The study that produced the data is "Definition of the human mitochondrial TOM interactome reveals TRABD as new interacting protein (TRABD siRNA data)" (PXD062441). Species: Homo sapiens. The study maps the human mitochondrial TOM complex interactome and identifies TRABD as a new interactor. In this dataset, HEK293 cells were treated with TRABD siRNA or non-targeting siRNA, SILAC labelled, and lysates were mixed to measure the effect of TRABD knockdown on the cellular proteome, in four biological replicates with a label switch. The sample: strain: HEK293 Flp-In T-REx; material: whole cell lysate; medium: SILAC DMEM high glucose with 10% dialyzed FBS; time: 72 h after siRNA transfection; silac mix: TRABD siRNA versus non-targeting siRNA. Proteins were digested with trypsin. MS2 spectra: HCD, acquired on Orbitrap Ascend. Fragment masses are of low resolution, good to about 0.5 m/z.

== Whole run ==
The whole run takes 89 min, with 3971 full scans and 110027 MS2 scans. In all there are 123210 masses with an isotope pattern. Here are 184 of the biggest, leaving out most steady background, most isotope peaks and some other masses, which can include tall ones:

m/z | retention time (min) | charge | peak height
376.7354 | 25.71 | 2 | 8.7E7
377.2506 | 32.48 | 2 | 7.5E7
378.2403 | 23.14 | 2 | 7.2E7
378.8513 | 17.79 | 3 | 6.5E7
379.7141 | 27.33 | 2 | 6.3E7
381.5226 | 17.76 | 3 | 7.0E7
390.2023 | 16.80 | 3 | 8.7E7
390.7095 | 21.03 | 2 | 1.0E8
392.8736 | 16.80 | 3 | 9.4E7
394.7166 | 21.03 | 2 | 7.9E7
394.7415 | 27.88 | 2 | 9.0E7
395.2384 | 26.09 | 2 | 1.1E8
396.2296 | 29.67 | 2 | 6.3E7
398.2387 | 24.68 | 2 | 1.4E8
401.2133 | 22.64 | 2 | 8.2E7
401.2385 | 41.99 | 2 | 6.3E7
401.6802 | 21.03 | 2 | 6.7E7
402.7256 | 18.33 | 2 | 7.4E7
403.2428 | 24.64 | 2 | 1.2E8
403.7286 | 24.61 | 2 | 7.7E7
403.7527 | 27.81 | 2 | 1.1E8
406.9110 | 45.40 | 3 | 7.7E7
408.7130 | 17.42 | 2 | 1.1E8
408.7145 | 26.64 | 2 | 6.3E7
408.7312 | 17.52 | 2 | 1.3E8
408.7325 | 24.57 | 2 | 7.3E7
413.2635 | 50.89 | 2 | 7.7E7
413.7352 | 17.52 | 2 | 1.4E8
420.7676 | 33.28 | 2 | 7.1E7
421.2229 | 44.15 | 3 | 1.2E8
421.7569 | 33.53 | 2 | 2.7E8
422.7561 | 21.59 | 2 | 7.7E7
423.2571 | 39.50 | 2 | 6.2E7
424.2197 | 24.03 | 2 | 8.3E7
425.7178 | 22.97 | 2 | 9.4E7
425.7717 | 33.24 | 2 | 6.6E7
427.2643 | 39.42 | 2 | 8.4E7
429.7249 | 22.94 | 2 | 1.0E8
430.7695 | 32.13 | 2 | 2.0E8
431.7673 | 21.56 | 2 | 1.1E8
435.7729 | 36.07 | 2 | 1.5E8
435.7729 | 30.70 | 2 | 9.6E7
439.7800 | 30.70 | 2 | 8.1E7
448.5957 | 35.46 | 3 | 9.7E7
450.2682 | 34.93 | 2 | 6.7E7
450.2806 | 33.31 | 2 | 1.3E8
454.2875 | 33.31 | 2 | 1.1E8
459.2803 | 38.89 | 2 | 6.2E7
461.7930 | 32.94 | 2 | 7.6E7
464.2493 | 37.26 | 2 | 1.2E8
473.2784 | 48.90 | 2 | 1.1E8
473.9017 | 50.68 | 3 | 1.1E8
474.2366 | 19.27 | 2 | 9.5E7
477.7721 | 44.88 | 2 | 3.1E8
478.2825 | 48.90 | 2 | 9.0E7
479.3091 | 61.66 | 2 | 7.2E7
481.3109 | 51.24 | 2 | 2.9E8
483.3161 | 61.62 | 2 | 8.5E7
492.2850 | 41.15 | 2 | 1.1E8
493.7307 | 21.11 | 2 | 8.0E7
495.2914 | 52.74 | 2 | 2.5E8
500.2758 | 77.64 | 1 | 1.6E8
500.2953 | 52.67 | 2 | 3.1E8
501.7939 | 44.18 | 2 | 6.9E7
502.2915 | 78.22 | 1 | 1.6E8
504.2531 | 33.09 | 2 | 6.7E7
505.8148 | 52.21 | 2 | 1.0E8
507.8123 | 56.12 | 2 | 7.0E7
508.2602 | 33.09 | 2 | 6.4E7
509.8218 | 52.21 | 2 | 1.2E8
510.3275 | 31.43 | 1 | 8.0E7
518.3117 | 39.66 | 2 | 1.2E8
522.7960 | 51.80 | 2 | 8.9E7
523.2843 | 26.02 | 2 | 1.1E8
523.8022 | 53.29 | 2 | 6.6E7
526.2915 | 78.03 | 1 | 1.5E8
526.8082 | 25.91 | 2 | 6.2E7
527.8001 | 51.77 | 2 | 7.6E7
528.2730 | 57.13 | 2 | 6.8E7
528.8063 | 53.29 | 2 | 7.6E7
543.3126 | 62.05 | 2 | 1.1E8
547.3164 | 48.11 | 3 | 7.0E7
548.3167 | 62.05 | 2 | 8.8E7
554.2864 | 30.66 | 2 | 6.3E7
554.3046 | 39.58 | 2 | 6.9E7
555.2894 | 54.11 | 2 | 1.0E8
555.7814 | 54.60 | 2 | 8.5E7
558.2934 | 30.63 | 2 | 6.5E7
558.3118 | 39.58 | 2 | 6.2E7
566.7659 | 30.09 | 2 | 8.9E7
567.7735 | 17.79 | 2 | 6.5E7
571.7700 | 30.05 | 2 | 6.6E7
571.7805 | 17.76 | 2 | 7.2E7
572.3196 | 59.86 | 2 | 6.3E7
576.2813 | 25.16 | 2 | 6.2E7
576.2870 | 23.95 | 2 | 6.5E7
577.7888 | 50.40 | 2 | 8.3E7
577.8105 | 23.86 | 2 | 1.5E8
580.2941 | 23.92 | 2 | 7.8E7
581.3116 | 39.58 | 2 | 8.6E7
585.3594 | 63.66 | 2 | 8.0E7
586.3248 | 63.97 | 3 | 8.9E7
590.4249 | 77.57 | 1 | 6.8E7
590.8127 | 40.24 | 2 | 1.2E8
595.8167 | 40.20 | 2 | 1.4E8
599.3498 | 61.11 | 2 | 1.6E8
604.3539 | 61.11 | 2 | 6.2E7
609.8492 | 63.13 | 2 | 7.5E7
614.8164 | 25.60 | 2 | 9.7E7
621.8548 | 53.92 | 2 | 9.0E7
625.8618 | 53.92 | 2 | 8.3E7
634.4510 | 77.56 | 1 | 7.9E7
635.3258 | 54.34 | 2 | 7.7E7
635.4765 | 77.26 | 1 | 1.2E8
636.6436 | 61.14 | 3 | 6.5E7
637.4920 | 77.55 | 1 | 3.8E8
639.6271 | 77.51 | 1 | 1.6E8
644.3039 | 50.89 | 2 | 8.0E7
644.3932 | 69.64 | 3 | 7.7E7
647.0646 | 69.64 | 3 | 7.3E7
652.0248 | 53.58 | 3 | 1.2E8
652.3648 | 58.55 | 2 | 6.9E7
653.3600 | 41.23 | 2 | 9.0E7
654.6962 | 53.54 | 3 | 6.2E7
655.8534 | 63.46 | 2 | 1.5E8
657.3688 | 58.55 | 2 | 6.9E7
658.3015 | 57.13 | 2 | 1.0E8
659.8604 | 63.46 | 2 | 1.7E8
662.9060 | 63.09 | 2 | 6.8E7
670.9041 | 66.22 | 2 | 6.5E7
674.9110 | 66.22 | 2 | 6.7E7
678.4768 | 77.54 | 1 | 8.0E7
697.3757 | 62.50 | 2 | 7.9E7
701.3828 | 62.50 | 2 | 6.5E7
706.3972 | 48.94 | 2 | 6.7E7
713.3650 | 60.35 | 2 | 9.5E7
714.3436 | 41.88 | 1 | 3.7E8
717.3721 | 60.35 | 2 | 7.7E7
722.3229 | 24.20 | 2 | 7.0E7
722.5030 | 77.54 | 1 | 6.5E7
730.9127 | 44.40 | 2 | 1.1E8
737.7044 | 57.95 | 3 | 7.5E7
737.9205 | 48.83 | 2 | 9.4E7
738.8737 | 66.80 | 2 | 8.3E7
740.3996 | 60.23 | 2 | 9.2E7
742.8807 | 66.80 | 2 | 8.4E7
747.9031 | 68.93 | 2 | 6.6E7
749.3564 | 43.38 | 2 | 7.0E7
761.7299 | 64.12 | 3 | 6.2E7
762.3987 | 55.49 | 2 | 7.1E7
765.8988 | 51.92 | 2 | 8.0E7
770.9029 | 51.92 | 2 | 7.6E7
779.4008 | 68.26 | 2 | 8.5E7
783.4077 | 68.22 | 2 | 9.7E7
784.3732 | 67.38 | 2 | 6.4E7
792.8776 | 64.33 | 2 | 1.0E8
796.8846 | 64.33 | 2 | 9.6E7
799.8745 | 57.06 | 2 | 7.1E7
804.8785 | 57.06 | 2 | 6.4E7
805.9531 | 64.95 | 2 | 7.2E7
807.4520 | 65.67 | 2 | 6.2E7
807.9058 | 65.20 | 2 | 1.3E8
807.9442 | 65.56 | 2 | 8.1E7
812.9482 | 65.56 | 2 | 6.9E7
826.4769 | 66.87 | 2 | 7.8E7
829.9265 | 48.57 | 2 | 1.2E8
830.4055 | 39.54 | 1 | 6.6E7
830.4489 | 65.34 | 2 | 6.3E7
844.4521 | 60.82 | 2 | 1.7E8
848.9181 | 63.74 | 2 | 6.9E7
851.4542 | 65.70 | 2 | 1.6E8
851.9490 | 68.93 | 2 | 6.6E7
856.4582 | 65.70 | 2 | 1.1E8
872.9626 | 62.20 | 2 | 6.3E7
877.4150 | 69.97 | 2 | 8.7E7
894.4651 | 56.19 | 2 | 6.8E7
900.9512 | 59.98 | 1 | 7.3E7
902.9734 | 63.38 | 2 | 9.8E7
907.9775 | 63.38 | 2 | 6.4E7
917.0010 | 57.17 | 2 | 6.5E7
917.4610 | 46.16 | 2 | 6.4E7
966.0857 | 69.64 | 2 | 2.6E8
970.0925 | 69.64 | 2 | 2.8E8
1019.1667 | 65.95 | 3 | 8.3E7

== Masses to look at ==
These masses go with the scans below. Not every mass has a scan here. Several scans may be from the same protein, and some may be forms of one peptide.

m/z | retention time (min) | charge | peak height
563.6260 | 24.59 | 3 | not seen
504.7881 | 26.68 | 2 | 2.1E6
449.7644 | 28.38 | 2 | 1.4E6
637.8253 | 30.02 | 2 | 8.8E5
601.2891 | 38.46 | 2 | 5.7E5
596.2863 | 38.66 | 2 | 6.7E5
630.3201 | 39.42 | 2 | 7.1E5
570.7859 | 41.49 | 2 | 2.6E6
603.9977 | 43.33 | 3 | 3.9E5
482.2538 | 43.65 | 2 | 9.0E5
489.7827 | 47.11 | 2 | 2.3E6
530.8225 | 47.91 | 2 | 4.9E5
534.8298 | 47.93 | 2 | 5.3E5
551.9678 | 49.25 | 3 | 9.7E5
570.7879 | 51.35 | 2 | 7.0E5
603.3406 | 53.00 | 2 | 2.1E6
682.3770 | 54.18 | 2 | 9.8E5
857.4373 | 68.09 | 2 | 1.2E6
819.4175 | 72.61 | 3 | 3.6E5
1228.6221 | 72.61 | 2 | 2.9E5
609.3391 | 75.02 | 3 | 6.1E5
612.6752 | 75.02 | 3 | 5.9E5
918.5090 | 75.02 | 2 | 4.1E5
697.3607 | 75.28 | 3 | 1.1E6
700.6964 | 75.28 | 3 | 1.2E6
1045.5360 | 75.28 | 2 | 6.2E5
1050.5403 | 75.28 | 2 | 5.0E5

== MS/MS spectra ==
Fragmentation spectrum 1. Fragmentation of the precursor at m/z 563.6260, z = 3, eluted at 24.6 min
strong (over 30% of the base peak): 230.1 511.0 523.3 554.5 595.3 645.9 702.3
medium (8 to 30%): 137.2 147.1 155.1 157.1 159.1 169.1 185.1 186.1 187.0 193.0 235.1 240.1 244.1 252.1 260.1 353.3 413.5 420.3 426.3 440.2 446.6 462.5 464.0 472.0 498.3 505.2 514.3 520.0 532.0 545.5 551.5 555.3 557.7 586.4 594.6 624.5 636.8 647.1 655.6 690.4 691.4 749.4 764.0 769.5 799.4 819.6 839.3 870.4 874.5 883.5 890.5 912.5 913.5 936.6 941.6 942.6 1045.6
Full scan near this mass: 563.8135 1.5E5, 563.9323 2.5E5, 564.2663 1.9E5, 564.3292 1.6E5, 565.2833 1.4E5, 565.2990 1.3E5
Proposed peptide: EGVLTGSPEQK[+8.0142]EEAAK[+8.0142] 99%
From: Stalled ribosome sensor GCN1 (GCN1, Q92616)
Fragment assignments: 155.1 (y1); 159.1 (a2); 169.1 (b2-H2O); 187.0 (b2); 426.3 (y4); 523.3 (y9++); 595.3 (y11++); 645.9 (y12++); 691.4 (y6); 702.3 (y13++); 819.6 (y7); 870.4 (b9); 1045.6 (y9)

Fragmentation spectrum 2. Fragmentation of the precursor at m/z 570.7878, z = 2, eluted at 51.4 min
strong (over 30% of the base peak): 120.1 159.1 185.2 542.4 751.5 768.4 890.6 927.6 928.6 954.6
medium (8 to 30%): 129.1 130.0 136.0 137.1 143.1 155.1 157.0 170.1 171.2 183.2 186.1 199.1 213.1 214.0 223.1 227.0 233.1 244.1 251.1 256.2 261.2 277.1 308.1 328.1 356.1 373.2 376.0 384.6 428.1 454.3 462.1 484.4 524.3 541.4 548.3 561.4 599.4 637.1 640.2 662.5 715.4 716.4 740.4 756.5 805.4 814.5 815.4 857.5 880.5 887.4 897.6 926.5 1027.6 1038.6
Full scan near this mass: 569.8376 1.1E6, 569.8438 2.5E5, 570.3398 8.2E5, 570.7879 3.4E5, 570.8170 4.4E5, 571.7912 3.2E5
Proposed peptide: WGEPEPFLR[+10.0083] 99%
From: DNA polymerase delta catalytic subunit (POLD1, P28340)
Fragment assignments: 120.1 (imm(F)); 185.2 (y1); 244.1 (b2); 373.2 (b3); 542.4 (y4); 599.4 (b5); 751.5 (y6-NH3); 768.4 (y6); 815.4 (a7); 880.5 (y7-NH3); 897.6 (y7); 954.6 (y8)

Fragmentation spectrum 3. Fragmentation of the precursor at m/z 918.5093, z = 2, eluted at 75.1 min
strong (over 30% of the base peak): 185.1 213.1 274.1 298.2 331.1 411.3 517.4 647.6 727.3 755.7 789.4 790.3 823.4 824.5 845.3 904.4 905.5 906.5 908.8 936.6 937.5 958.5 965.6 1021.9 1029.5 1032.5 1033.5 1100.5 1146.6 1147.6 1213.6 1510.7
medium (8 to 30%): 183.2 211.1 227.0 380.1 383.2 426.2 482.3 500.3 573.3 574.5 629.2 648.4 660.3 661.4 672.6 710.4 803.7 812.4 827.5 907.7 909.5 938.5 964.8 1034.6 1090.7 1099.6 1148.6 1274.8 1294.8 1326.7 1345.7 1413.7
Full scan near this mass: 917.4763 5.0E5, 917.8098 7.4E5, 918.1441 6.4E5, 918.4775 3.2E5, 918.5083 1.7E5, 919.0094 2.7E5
Proposed peptide: LVLPSLLAALEEESWR[+10.0083] 99%
From: Stalled ribosome sensor GCN1 (GCN1, Q92616)
Fragment assignments: 185.1 (y1 or a2); 213.1 (b2); 298.2 (a3); 482.3 (a5); 812.4 (y14++); 845.3 (y6); 909.5 (p-H2O++); 958.5 (y7); 1029.5 (y8); 1100.5 (y9); 1213.6 (y10); 1326.7 (y11); 1413.7 (y12); 1510.7 (y13)

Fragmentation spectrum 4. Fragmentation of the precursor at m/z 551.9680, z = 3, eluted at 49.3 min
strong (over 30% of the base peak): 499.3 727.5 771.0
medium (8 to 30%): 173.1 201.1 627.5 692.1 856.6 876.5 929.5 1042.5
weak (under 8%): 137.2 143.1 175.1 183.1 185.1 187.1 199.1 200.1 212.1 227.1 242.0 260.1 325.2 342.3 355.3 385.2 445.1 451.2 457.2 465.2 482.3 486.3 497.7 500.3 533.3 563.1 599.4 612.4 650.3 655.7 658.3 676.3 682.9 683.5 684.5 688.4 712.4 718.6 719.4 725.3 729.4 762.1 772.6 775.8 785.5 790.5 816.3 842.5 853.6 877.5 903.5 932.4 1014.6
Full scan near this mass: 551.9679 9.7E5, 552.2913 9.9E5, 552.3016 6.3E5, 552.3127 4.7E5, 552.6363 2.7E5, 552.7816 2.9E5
Proposed peptide: LSAEERDQLLPNLR 99%
From: Pterin-4-alpha-carbinolamine dehydratase (PCBD1, P61457)
Fragment assignments: 173.1 (a2); 175.1 (y1); 183.1 (b2-H2O); 201.1 (b2); 385.2 (y3-NH3); 465.2 (b8++); 499.3 (y4); 500.3 (y4 isotope); 612.4 (y5); 627.5 (y10++); 692.1 (y11++); 727.5 (y12++); 771.0 (y13++); 853.6 (y7); 929.5 (b8); 1042.5 (b9)

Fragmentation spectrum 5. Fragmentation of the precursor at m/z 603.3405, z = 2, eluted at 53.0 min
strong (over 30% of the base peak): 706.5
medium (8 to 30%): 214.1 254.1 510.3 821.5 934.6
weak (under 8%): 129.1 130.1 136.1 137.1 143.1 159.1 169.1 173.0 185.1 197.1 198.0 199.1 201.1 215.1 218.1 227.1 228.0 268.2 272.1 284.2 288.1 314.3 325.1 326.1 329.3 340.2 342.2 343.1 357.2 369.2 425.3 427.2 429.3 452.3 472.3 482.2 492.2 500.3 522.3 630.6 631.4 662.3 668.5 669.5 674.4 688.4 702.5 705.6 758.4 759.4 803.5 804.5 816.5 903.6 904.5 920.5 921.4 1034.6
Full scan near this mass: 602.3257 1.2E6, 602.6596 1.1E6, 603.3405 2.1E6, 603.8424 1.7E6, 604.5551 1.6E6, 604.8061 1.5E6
Proposed peptide: ASLLDPVPEVR[+10.0083] 99%
From: Stalled ribosome sensor GCN1 (GCN1, Q92616)
Fragment assignments: 159.1 (b2); 185.1 (y1); 254.1 (b3-H2O); 272.1 (b3); 284.2 (y2); 357.2 (a4); 472.3 (a5); 482.2 (b5-H2O); 500.3 (b5); 510.3 (y4); 688.4 (y6-H2O); 706.5 (y6); 803.5 (y7-H2O); 821.5 (y7); 934.6 (y8)

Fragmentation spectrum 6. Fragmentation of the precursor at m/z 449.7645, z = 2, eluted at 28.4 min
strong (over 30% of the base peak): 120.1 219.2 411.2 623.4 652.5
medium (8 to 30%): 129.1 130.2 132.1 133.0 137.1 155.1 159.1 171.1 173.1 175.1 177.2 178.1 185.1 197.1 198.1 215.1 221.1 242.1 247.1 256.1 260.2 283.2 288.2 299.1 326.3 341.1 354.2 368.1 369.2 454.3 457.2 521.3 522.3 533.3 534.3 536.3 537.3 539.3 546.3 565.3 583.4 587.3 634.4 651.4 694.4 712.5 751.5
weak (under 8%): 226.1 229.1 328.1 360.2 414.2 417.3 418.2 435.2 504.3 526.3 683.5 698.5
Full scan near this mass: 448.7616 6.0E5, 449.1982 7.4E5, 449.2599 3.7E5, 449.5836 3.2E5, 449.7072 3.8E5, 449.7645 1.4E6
Proposed peptide: FVIQGAGAK[+8.0142] 99%
From: Stalled ribosome sensor GCN1 (GCN1, Q92616)
Fragment assignments: 137.1 (y1-H2O); 155.1 (y1); 219.2 (a2); 226.1 (y2); 229.1 (b2-H2O); 247.1 (b2); 283.2 (y3); 354.2 (y4); 360.2 (b3); 411.2 (y5); 522.3 (y6-NH3); 539.3 (y6); 652.5 (y7); 751.5 (y8)

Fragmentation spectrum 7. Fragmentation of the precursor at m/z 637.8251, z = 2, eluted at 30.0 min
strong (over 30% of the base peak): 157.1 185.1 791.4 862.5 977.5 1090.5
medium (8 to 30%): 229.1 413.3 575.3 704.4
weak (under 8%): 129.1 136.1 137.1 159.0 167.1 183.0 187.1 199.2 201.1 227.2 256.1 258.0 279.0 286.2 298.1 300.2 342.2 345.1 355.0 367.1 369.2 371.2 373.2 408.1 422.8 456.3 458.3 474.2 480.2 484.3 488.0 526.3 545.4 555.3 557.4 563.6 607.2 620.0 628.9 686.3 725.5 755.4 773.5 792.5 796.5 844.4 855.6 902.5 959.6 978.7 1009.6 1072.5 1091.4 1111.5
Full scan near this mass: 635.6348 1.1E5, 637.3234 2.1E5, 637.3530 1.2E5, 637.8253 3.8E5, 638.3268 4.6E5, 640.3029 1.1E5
Proposed peptide: ALLDASETTSTR[+10.0083] 99%
From: E3 ubiquitin/ISG15 ligase TRIM25 (TRIM25, Q14258)
Fragment assignments: 157.1 (a2); 185.1 (y1 or b2); 286.2 (y2); 373.2 (y3); 413.3 (b4); 474.2 (y4); 484.3 (b5); 575.3 (y5); 686.3 (y6-H2O); 704.4 (y6); 791.4 (y7); 792.5 (y7 isotope); 844.4 (y8-H2O); 862.5 (y8); 902.5 (b9); 959.6 (y9-H2O); 977.5 (y9); 1090.5 (y10); 1091.4 (y10 isotope)

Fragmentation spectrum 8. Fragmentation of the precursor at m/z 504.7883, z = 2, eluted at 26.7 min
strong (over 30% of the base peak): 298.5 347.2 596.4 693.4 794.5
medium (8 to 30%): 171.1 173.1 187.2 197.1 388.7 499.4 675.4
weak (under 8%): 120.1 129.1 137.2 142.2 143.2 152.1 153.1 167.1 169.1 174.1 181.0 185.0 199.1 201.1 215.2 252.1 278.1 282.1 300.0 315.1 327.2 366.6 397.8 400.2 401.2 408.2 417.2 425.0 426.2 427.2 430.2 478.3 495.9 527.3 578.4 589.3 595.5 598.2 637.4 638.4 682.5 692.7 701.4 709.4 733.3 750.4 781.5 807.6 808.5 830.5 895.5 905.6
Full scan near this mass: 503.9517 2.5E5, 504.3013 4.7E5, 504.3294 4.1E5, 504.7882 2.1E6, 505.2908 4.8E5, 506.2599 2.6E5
Proposed peptide: LTTPPVNTR[+10.0083] 99%
From: Stalled ribosome sensor GCN1 (GCN1, Q92616)
Fragment assignments: 167.1 (y1-H2O); 187.2 (a2); 197.1 (b2-H2O); 215.2 (b2); 298.5 (y5++); 347.2 (y6++); 388.7 (y7-H2O++); 400.2 (y3); 499.4 (y4); 578.4 (y5-H2O); 596.4 (y5); 675.4 (y6-H2O); 693.4 (y6); 794.5 (y7); 895.5 (y8)

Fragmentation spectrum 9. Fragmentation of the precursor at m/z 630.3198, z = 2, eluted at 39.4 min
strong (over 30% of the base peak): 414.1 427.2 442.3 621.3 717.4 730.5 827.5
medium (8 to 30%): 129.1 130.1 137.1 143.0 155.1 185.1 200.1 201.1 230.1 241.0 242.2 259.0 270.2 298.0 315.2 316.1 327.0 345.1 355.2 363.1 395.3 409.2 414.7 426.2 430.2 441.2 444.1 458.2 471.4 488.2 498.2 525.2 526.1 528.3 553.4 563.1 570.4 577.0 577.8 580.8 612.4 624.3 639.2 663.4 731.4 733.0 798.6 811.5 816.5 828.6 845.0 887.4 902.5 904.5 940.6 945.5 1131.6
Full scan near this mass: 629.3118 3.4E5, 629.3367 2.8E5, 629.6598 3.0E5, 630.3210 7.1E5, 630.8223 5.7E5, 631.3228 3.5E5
Proposed peptide: QGEEVFQSLSK[+8.0142] 99%
From: Stalled ribosome sensor GCN1 (GCN1, Q92616)
Fragment assignments: 137.1 (y1-H2O); 155.1 (y1); 242.2 (y2); 315.2 (b3); 355.2 (y3); 426.2 (b4-H2O); 427.2 (b4-NH3); 442.3 (y4); 444.1 (b4); 525.2 (b5-H2O); 570.4 (y5); 621.3 (p-H2O++); 717.4 (y6); 816.5 (y7); 887.4 (b8-H2O); 945.5 (y8); 1131.6 (y10)

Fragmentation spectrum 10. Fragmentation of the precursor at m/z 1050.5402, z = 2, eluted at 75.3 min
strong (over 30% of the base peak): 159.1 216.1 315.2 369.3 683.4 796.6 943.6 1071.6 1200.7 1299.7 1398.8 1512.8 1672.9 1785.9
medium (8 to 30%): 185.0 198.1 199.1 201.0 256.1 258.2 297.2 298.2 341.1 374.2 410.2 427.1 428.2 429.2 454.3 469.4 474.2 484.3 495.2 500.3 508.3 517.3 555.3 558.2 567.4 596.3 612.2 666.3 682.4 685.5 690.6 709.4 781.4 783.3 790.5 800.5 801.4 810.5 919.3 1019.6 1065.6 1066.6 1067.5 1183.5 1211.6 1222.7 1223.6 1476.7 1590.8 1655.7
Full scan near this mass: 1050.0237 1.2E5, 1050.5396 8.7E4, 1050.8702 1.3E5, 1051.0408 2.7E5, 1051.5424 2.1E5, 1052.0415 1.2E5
Proposed peptide: NTVLC[+57.0215]NVVEQFLQADLAR[+10.0083] 99%
From: E3 ubiquitin/ISG15 ligase TRIM25 (TRIM25, Q14258)
Fragment assignments: 185.0 (y1); 198.1 (b2-H2O); 216.1 (b2); 256.1 (y2); 297.2 (b3-H2O); 315.2 (b3); 369.3 (y3); 410.2 (b4-H2O); 428.2 (b4); 484.3 (y4); 555.3 (y5); 666.3 (y6-NH3); 683.4 (y6); 783.3 (b7-H2O); 796.6 (y7); 801.4 (b7); 943.6 (y8); 1071.6 (y9); 1183.5 (y10-NH3); 1200.7 (y10); 1299.7 (y11); 1398.8 (y12); 1512.8 (y13); 1655.7 (y14-NH3); 1672.9 (y14); 1785.9 (y15)

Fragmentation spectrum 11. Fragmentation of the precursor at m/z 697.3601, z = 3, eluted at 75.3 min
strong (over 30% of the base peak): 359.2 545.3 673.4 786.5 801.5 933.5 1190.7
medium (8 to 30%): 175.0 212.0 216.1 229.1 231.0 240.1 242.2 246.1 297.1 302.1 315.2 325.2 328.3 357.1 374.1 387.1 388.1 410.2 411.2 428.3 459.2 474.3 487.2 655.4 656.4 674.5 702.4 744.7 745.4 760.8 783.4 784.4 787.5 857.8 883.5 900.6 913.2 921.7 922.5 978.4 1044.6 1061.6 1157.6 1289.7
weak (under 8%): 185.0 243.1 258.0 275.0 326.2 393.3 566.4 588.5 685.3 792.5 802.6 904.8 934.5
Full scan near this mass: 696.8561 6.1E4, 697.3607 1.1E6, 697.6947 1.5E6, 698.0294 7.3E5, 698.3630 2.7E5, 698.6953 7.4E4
Against scan 10, the neutral mass is about 10.01 Da lighter. Recurring here: scan 10's b2, b3, b4 and b7. Shifted by that mass: scan 10's y1 to 175.0, y2 to 246.1, y3 to 359.2, y4 to 474.3, y5 to 545.3.
Proposed peptide: NTVLC[+57.0215]NVVEQFLQADLAR 99%
From: E3 ubiquitin/ISG15 ligase TRIM25 (TRIM25, Q14258)
Fragment assignments: 175.0 (y1); 216.1 (b2); 229.1 (y2-NH3); 246.1 (y2); 297.1 (b3-H2O); 315.2 (b3); 359.2 (y3); 410.2 (b4-H2O); 411.2 (b4-NH3); 428.3 (b4); 474.3 (y4); 545.3 (y5); 588.5 (b5); 655.4 (y6-H2O); 656.4 (y6-NH3); 673.4 (y6); 674.5 (y6 isotope); 685.3 (b6-NH3); 702.4 (b6); 783.4 (b7-H2O); 784.4 (b7-NH3); 786.5 (y7); 787.5 (y7 isotope); 801.5 (b7); 802.6 (b7 isotope); 883.5 (b8-NH3); 900.6 (b8); 933.5 (y8); 934.5 (y8 isotope); 1044.6 (y9-NH3); 1061.6 (y9); 1157.6 (b10); 1190.7 (y10); 1289.7 (y11)

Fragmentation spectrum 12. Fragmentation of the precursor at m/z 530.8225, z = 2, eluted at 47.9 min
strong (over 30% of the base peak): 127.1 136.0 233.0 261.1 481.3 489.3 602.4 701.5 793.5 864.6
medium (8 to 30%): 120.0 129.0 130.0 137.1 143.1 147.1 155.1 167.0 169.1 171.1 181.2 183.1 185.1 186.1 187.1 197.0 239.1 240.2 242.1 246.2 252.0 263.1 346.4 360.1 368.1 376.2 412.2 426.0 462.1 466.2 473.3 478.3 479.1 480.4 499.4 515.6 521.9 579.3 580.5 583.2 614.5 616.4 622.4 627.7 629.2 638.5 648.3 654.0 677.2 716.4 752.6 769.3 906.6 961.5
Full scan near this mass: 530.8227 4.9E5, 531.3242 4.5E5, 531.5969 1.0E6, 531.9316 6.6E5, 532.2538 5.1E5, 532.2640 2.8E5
Proposed peptide: VPYVIISAAK 99%
From: DNA polymerase delta catalytic subunit (POLD1, P28340)
Fragment assignments: 136.0 (imm(Y)); 147.1 (y1); 169.1 (a2); 197.0 (b2); 360.1 (b3); 376.2 (y4); 481.3 (y9++); 489.3 (y5); 521.9 (p-H2O++); 602.4 (y6); 701.5 (y7); 864.6 (y8); 961.5 (y9)

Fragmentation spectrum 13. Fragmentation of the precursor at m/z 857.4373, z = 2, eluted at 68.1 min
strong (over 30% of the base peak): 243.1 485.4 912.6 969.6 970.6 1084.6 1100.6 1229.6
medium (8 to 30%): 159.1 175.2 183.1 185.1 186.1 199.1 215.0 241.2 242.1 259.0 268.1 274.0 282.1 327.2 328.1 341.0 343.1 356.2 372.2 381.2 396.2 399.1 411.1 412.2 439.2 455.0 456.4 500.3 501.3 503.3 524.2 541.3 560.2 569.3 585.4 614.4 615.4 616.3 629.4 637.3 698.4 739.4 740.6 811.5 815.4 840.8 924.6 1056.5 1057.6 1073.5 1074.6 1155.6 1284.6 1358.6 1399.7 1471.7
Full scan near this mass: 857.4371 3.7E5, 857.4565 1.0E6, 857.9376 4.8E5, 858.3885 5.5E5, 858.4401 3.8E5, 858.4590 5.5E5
Proposed peptide: GVGTDEAC[+57.0215]LIEILASR[+10.0083] 99%
From: Annexin A11 (ANXA11, P50995)
Fragment assignments: 185.1 (y1); 343.1 (y3); 412.2 (b5-H2O); 456.4 (y4); 541.3 (b6-H2O); 698.4 (y6); 811.5 (y7); 924.6 (y8); 1084.6 (y9); 1155.6 (y10); 1284.6 (y11); 1399.7 (y12)

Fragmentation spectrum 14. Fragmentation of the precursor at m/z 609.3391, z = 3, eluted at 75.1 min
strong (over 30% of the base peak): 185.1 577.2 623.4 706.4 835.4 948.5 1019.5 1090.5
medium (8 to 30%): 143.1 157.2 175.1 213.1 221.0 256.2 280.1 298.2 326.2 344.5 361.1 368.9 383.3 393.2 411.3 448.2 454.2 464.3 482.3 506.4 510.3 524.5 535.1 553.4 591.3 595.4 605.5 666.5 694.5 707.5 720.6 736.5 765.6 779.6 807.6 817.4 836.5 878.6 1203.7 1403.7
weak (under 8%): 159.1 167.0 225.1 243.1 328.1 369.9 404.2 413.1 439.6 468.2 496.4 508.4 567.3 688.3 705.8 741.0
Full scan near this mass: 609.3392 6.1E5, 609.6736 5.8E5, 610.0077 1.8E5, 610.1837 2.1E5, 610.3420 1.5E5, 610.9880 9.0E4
Relative to scan 3, this peptide measures about 10.01 Da lighter. Shared peaks include scan 3's b2. Shifted by that mass: scan 3's y6 to 835.4, y7 to 948.5, y8 to 1019.5, y9 to 1090.5, y10 to 1203.7.
Proposed peptide: LVLPSLLAALEEESWR 99%
From: Stalled ribosome sensor GCN1 (GCN1, Q92616)
Fragment assignments: 157.2 (y1-H2O); 159.1 (imm(W)); 175.1 (y1); 185.1 (a2); 213.1 (b2); 225.1 (y3++); 298.2 (a3); 326.2 (b3); 361.1 (y2); 368.9 (b7++); 404.2 (b8++); 448.2 (y3); 496.4 (b10++); 510.3 (b5); 577.2 (y4); 605.5 (b6-H2O); 623.4 (b6); 688.3 (y5-H2O); 706.4 (y5); 707.5 (y5 isotope); 736.5 (b7); 807.6 (b8 or y14++); 817.4 (b15-H2O++ or y6-H2O); 835.4 (y6); 836.5 (y6 isotope); 878.6 (b9); 948.5 (y7); 1019.5 (y8); 1090.5 (y9); 1203.7 (y10); 1403.7 (y12)

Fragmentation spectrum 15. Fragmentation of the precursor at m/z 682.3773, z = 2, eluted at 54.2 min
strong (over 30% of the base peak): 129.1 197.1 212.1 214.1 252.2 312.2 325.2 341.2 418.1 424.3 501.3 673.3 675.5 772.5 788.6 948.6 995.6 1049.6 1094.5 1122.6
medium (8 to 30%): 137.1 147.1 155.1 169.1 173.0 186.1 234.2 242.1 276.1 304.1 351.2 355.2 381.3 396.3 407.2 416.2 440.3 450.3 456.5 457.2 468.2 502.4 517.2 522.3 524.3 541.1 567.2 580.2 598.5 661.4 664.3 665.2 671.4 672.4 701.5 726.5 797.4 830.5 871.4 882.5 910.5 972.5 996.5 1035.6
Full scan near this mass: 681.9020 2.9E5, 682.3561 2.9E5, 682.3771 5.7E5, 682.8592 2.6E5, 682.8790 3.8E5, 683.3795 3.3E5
Proposed peptide: QLSSC[+57.0215]LPNIVPK[+8.0142] 99%
From: Stalled ribosome sensor GCN1 (GCN1, Q92616)
Fragment assignments: 137.1 (y1-H2O); 155.1 (y1); 214.1 (a2); 234.2 (y2-H2O); 242.1 (b2); 252.2 (y2); 312.2 (b3-NH3); 351.2 (y3); 416.2 (b4); 661.4 (a6); 671.4 (b6-H2O); 673.3 (p-H2O++); 675.5 (y6); 788.6 (y7); 882.5 (b8-H2O); 948.6 (y8); 1035.6 (y9); 1094.5 (b10-H2O); 1122.6 (y10)

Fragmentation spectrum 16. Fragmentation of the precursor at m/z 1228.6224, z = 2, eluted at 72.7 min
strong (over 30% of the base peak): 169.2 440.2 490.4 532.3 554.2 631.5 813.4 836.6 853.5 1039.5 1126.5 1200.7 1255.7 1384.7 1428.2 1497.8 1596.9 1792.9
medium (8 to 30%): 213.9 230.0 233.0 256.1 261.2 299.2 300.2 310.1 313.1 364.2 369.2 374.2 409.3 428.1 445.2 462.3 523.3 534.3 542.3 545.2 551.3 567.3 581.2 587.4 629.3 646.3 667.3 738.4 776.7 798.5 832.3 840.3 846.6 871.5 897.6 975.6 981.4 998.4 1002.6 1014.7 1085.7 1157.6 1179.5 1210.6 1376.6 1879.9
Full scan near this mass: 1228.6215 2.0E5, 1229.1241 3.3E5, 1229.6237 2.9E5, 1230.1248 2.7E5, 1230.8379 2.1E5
Proposed peptide: LFNDSSPVVLEESWDALNAITK[+8.0142] 99%
From: Stalled ribosome sensor GCN1 (GCN1, Q92616)
Fragment assignments: 233.0 (a2); 256.1 (y2); 261.2 (b2); 369.2 (y3); 440.2 (y4); 490.4 (b4); 554.2 (y5); 646.3 (b6-H2O); 667.3 (y6); 738.4 (y7); 832.3 (a8); 853.5 (y8); 1039.5 (y9); 1126.5 (y10); 1255.7 (y11); 1384.7 (y12); 1497.8 (y13); 1596.9 (y14); 1792.9 (y16); 1879.9 (y17)

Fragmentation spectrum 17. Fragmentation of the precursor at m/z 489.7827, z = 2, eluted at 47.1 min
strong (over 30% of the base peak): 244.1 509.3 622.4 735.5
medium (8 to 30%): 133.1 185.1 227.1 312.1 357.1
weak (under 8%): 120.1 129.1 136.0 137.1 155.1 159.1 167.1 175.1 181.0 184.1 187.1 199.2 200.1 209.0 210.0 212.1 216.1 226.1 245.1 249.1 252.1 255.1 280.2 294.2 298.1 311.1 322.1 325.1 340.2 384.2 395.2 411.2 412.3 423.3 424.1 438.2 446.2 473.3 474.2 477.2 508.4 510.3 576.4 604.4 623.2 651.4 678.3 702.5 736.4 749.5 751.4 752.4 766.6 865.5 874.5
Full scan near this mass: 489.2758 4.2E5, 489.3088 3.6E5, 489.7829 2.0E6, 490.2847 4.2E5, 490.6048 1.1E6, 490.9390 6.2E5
Proposed peptide: DQLLPNLR[+10.0083] 99%
From: Pterin-4-alpha-carbinolamine dehydratase (PCBD1, P61457)
Fragment assignments: 167.1 (y1-H2O); 185.1 (y1); 216.1 (a2); 226.1 (b2-H2O); 227.1 (b2-NH3); 244.1 (b2); 280.2 (y2-H2O); 298.1 (y2); 312.1 (y5++); 340.2 (b3-NH3); 357.1 (b3); 395.2 (y3-NH3); 412.3 (y3); 509.3 (y4); 510.3 (y4 isotope); 604.4 (y5-H2O); 622.4 (y5); 735.5 (y6); 736.4 (y6 isotope)

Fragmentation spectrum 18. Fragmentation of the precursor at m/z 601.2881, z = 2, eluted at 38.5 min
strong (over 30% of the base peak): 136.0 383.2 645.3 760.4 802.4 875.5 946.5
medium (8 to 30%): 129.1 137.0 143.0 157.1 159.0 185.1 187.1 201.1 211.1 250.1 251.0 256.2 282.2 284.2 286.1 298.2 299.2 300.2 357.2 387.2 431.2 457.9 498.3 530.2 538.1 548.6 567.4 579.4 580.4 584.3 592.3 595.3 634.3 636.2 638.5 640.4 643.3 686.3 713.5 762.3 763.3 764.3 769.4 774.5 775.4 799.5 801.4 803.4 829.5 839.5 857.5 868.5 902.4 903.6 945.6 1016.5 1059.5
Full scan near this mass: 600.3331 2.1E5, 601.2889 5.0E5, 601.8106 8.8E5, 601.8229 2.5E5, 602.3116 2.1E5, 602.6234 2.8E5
Proposed peptide: AALADDFDTPR[+10.0083] 99%
From: Probable cysteine--tRNA ligase, mitochondrial (CARS2, Q9HA77)
Fragment assignments: 143.0 (b2); 185.1 (y1); 256.2 (b3); 282.2 (y2); 383.2 (y3); 498.3 (y4); 592.3 (p-H2O++); 645.3 (y5); 686.3 (b7-H2O); 760.4 (y6); 801.4 (b8-H2O); 875.5 (y7); 902.4 (b9-H2O); 946.5 (y8); 1059.5 (y9)

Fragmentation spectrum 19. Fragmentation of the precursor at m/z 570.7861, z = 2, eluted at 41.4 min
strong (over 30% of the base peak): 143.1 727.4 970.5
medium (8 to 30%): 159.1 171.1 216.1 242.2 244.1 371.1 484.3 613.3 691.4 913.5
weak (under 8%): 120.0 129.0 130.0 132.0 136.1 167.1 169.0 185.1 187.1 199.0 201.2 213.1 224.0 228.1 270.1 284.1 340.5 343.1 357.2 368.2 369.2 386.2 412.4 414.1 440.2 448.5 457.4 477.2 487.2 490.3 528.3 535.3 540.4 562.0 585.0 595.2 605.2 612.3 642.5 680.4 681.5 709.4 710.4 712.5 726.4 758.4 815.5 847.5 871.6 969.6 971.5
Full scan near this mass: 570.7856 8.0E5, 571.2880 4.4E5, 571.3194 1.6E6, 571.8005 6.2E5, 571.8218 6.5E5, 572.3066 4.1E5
Proposed peptide: AVGWNELEGR[+10.0083] 99%
From: Pterin-4-alpha-carbinolamine dehydratase (PCBD1, P61457)
Fragment assignments: 143.1 (a2); 159.1 (imm(W)); 167.1 (y1-H2O); 171.1 (b2); 185.1 (y1); 228.1 (b3); 242.2 (y2); 371.1 (y3); 386.2 (a4); 484.3 (y4); 528.3 (b5); 535.3 (y9++); 595.2 (y5-H2O); 613.3 (y5); 709.4 (y6-H2O); 710.4 (y6-NH3); 727.4 (y6); 913.5 (y7); 970.5 (y8); 971.5 (y8 isotope)

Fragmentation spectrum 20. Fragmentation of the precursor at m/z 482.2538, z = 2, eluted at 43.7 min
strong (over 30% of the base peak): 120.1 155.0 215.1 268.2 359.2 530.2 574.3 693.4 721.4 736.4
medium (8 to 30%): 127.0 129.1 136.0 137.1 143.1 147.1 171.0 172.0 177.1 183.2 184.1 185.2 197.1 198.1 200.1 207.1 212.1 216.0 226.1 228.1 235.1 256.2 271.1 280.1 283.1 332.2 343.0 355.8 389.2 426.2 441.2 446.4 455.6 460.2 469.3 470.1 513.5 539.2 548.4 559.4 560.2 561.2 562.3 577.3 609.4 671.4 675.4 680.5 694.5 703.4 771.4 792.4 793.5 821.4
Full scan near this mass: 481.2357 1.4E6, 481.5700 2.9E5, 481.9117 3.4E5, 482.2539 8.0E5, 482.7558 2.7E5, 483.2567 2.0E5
Proposed peptide: GNVYFDLK[+8.0142] 99%
From: Probable cysteine--tRNA ligase, mitochondrial (CARS2, Q9HA77)
Fragment assignments: 120.1 (imm(F)); 136.0 (imm(Y)); 137.1 (y1-H2O); 155.0 (y1); 172.0 (b2); 268.2 (y2); 271.1 (b3); 530.2 (y4); 693.4 (y5); 694.5 (y5 isotope); 792.4 (y6)

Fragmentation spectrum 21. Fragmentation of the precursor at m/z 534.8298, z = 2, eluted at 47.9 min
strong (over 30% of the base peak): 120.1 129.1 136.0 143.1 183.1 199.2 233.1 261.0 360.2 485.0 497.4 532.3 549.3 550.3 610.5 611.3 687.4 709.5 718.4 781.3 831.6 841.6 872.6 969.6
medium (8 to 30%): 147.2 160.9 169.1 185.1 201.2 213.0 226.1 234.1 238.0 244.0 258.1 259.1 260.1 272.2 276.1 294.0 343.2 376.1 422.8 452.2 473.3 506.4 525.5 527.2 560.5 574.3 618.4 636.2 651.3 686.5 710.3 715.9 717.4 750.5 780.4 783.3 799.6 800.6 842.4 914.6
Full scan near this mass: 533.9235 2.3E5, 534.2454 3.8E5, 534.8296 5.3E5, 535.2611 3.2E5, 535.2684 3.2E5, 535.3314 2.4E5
Against scan 12, this peptide measures about 8.01 Da heavier. The peaks in common include scan 12's b3. Moved by the same mass: that scan's y5 to 497.4, y6 to 610.5, y7 to 709.5, y8 to 872.6, y9 to 969.6.
Proposed peptide: VPYVIISAAK[+8.0142] 99%
From: DNA polymerase delta catalytic subunit (POLD1, P28340)
Fragment assignments: 136.0 (imm(Y)); 360.2 (b3); 497.4 (y5); 610.5 (y6); 611.3 (y6 isotope); 709.5 (y7); 710.3 (y7 isotope); 872.6 (y8); 914.6 (b9); 969.6 (y9)

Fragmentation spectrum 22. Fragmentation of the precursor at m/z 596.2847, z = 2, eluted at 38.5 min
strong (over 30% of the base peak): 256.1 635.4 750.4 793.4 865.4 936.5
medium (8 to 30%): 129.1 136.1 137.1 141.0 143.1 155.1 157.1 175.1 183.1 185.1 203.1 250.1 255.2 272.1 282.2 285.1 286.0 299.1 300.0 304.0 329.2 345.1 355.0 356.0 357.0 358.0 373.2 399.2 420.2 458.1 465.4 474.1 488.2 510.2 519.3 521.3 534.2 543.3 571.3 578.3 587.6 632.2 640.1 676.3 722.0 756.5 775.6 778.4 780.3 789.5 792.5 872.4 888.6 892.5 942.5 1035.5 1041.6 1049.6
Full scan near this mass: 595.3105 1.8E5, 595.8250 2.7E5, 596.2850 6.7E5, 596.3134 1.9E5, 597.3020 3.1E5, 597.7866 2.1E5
Against scan 18, this peptide measures about 10.01 Da lighter. Recurring here: that scan's b2 and b3. Shifted by that mass: that scan's y1 to 175.1, y2 to 272.1, y3 to 373.2, y4 to 488.2, y5 to 635.4.
Proposed peptide: AALADDFDTPR 99%
From: Probable cysteine--tRNA ligase, mitochondrial (CARS2, Q9HA77)
Fragment assignments: 143.1 (b2); 157.1 (y1-H2O); 175.1 (y1); 255.2 (y2-NH3); 256.1 (b3); 272.1 (y2); 299.1 (a4); 373.2 (y3); 488.2 (y4); 587.6 (p-H2O++); 635.4 (y5); 750.4 (y6); 865.4 (y7); 936.5 (y8); 1049.6 (y9)

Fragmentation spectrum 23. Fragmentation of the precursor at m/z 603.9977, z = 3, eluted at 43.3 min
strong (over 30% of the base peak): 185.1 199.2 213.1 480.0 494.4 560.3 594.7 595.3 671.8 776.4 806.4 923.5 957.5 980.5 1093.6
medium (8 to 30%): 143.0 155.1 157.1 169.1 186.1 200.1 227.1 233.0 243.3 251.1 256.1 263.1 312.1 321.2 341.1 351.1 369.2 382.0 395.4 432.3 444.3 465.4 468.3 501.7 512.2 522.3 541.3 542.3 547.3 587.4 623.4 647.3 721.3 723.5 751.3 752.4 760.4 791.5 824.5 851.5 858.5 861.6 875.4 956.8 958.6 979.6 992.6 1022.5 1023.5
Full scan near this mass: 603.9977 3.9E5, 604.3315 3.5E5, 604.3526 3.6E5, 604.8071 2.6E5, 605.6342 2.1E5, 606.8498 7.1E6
Proposed peptide: LVGVVPGPVGEPADSDK[+8.0142]R[+10.0083] 99%
From: Probable cysteine--tRNA ligase, mitochondrial (CARS2, Q9HA77)
Fragment assignments: 185.1 (y1); 213.1 (b2); 321.2 (y2); 369.2 (b4); 468.3 (b5); 547.3 (b6-H2O); 594.7 (y11++); 623.4 (y12++); 671.8 (y13++); 721.3 (y14++); 806.4 (y7); 992.6 (y9)

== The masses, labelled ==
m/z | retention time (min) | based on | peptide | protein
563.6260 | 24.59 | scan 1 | EGVLTGSPEQK[+8.0142]EEAAK[+8.0142] | GCN1
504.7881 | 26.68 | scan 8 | LTTPPVNTR[+10.0083] | GCN1
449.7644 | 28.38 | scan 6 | FVIQGAGAK[+8.0142] | GCN1
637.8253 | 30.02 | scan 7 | ALLDASETTSTR[+10.0083] | TRIM25
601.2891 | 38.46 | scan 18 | AALADDFDTPR[+10.0083] | CARS2
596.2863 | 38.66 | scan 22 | AALADDFDTPR | CARS2
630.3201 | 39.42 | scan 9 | QGEEVFQSLSK[+8.0142] | GCN1
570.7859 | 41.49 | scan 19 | AVGWNELEGR[+10.0083] | PCBD1
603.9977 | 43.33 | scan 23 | LVGVVPGPVGEPADSDK[+8.0142]R[+10.0083] | CARS2
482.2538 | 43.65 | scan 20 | GNVYFDLK[+8.0142] | CARS2
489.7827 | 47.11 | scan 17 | DQLLPNLR[+10.0083] | PCBD1
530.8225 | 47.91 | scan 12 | VPYVIISAAK | POLD1
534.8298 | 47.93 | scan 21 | VPYVIISAAK[+8.0142] | POLD1
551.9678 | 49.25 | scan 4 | LSAEERDQLLPNLR | PCBD1
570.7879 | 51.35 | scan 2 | WGEPEPFLR[+10.0083] | POLD1
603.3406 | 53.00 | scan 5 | ASLLDPVPEVR[+10.0083] | GCN1
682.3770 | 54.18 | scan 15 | QLSSC[+57.0215]LPNIVPK[+8.0142] | GCN1
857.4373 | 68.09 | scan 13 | GVGTDEAC[+57.0215]LIEILASR[+10.0083] | ANXA11
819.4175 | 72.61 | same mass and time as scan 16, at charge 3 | LFNDSSPVVLEESWDALNAITK[+8.0142] | GCN1
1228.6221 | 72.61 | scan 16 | LFNDSSPVVLEESWDALNAITK[+8.0142] | GCN1
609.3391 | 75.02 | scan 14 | LVLPSLLAALEEESWR | GCN1
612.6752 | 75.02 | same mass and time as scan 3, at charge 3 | LVLPSLLAALEEESWR[+10.0083] | GCN1
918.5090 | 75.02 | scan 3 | LVLPSLLAALEEESWR[+10.0083] | GCN1
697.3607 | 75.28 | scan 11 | NTVLC[+57.0215]NVVEQFLQADLAR | TRIM25
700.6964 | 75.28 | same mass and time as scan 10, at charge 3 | NTVLC[+57.0215]NVVEQFLQADLAR[+10.0083] | TRIM25
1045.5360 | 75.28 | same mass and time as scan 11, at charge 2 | NTVLC[+57.0215]NVVEQFLQADLAR | TRIM25
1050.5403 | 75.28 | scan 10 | NTVLC[+57.0215]NVVEQFLQADLAR[+10.0083] | TRIM25

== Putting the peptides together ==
- Scans 1, 3, 5, 6, 8, 9, 14, 15 and 16: 8 peptides of Stalled ribosome sensor GCN1 (GCN1, Q92616). These scans cover residues 1497-1512, 1531-1542, 1664-1674, 2084-2092, 2200-2221, 2270-2285, 2410-2418 and 2624-2634 of its 2671 residues.
- Scans 2, 12 and 21: 2 peptides of DNA polymerase delta catalytic subunit (POLD1, P28340). These scans cover residues 344-352 and 922-931 of its 1107 residues.
- Scans 4, 17 and 19: 3 peptides of Pterin-4-alpha-carbinolamine dehydratase (PCBD1, P61457). These scans cover residues 8-31 of its 104 residues.
- Scans 7, 10 and 11: 2 peptides of E3 ubiquitin/ISG15 ligase TRIM25 (TRIM25, Q14258). These scans cover residues 66-83 and 250-261 of its 630 residues.
- Scans 18, 20, 22 and 23: 3 peptides of Probable cysteine--tRNA ligase, mitochondrial (CARS2, Q9HA77). These scans cover residues 191-198, 207-224 and 408-418 of its 564 residues.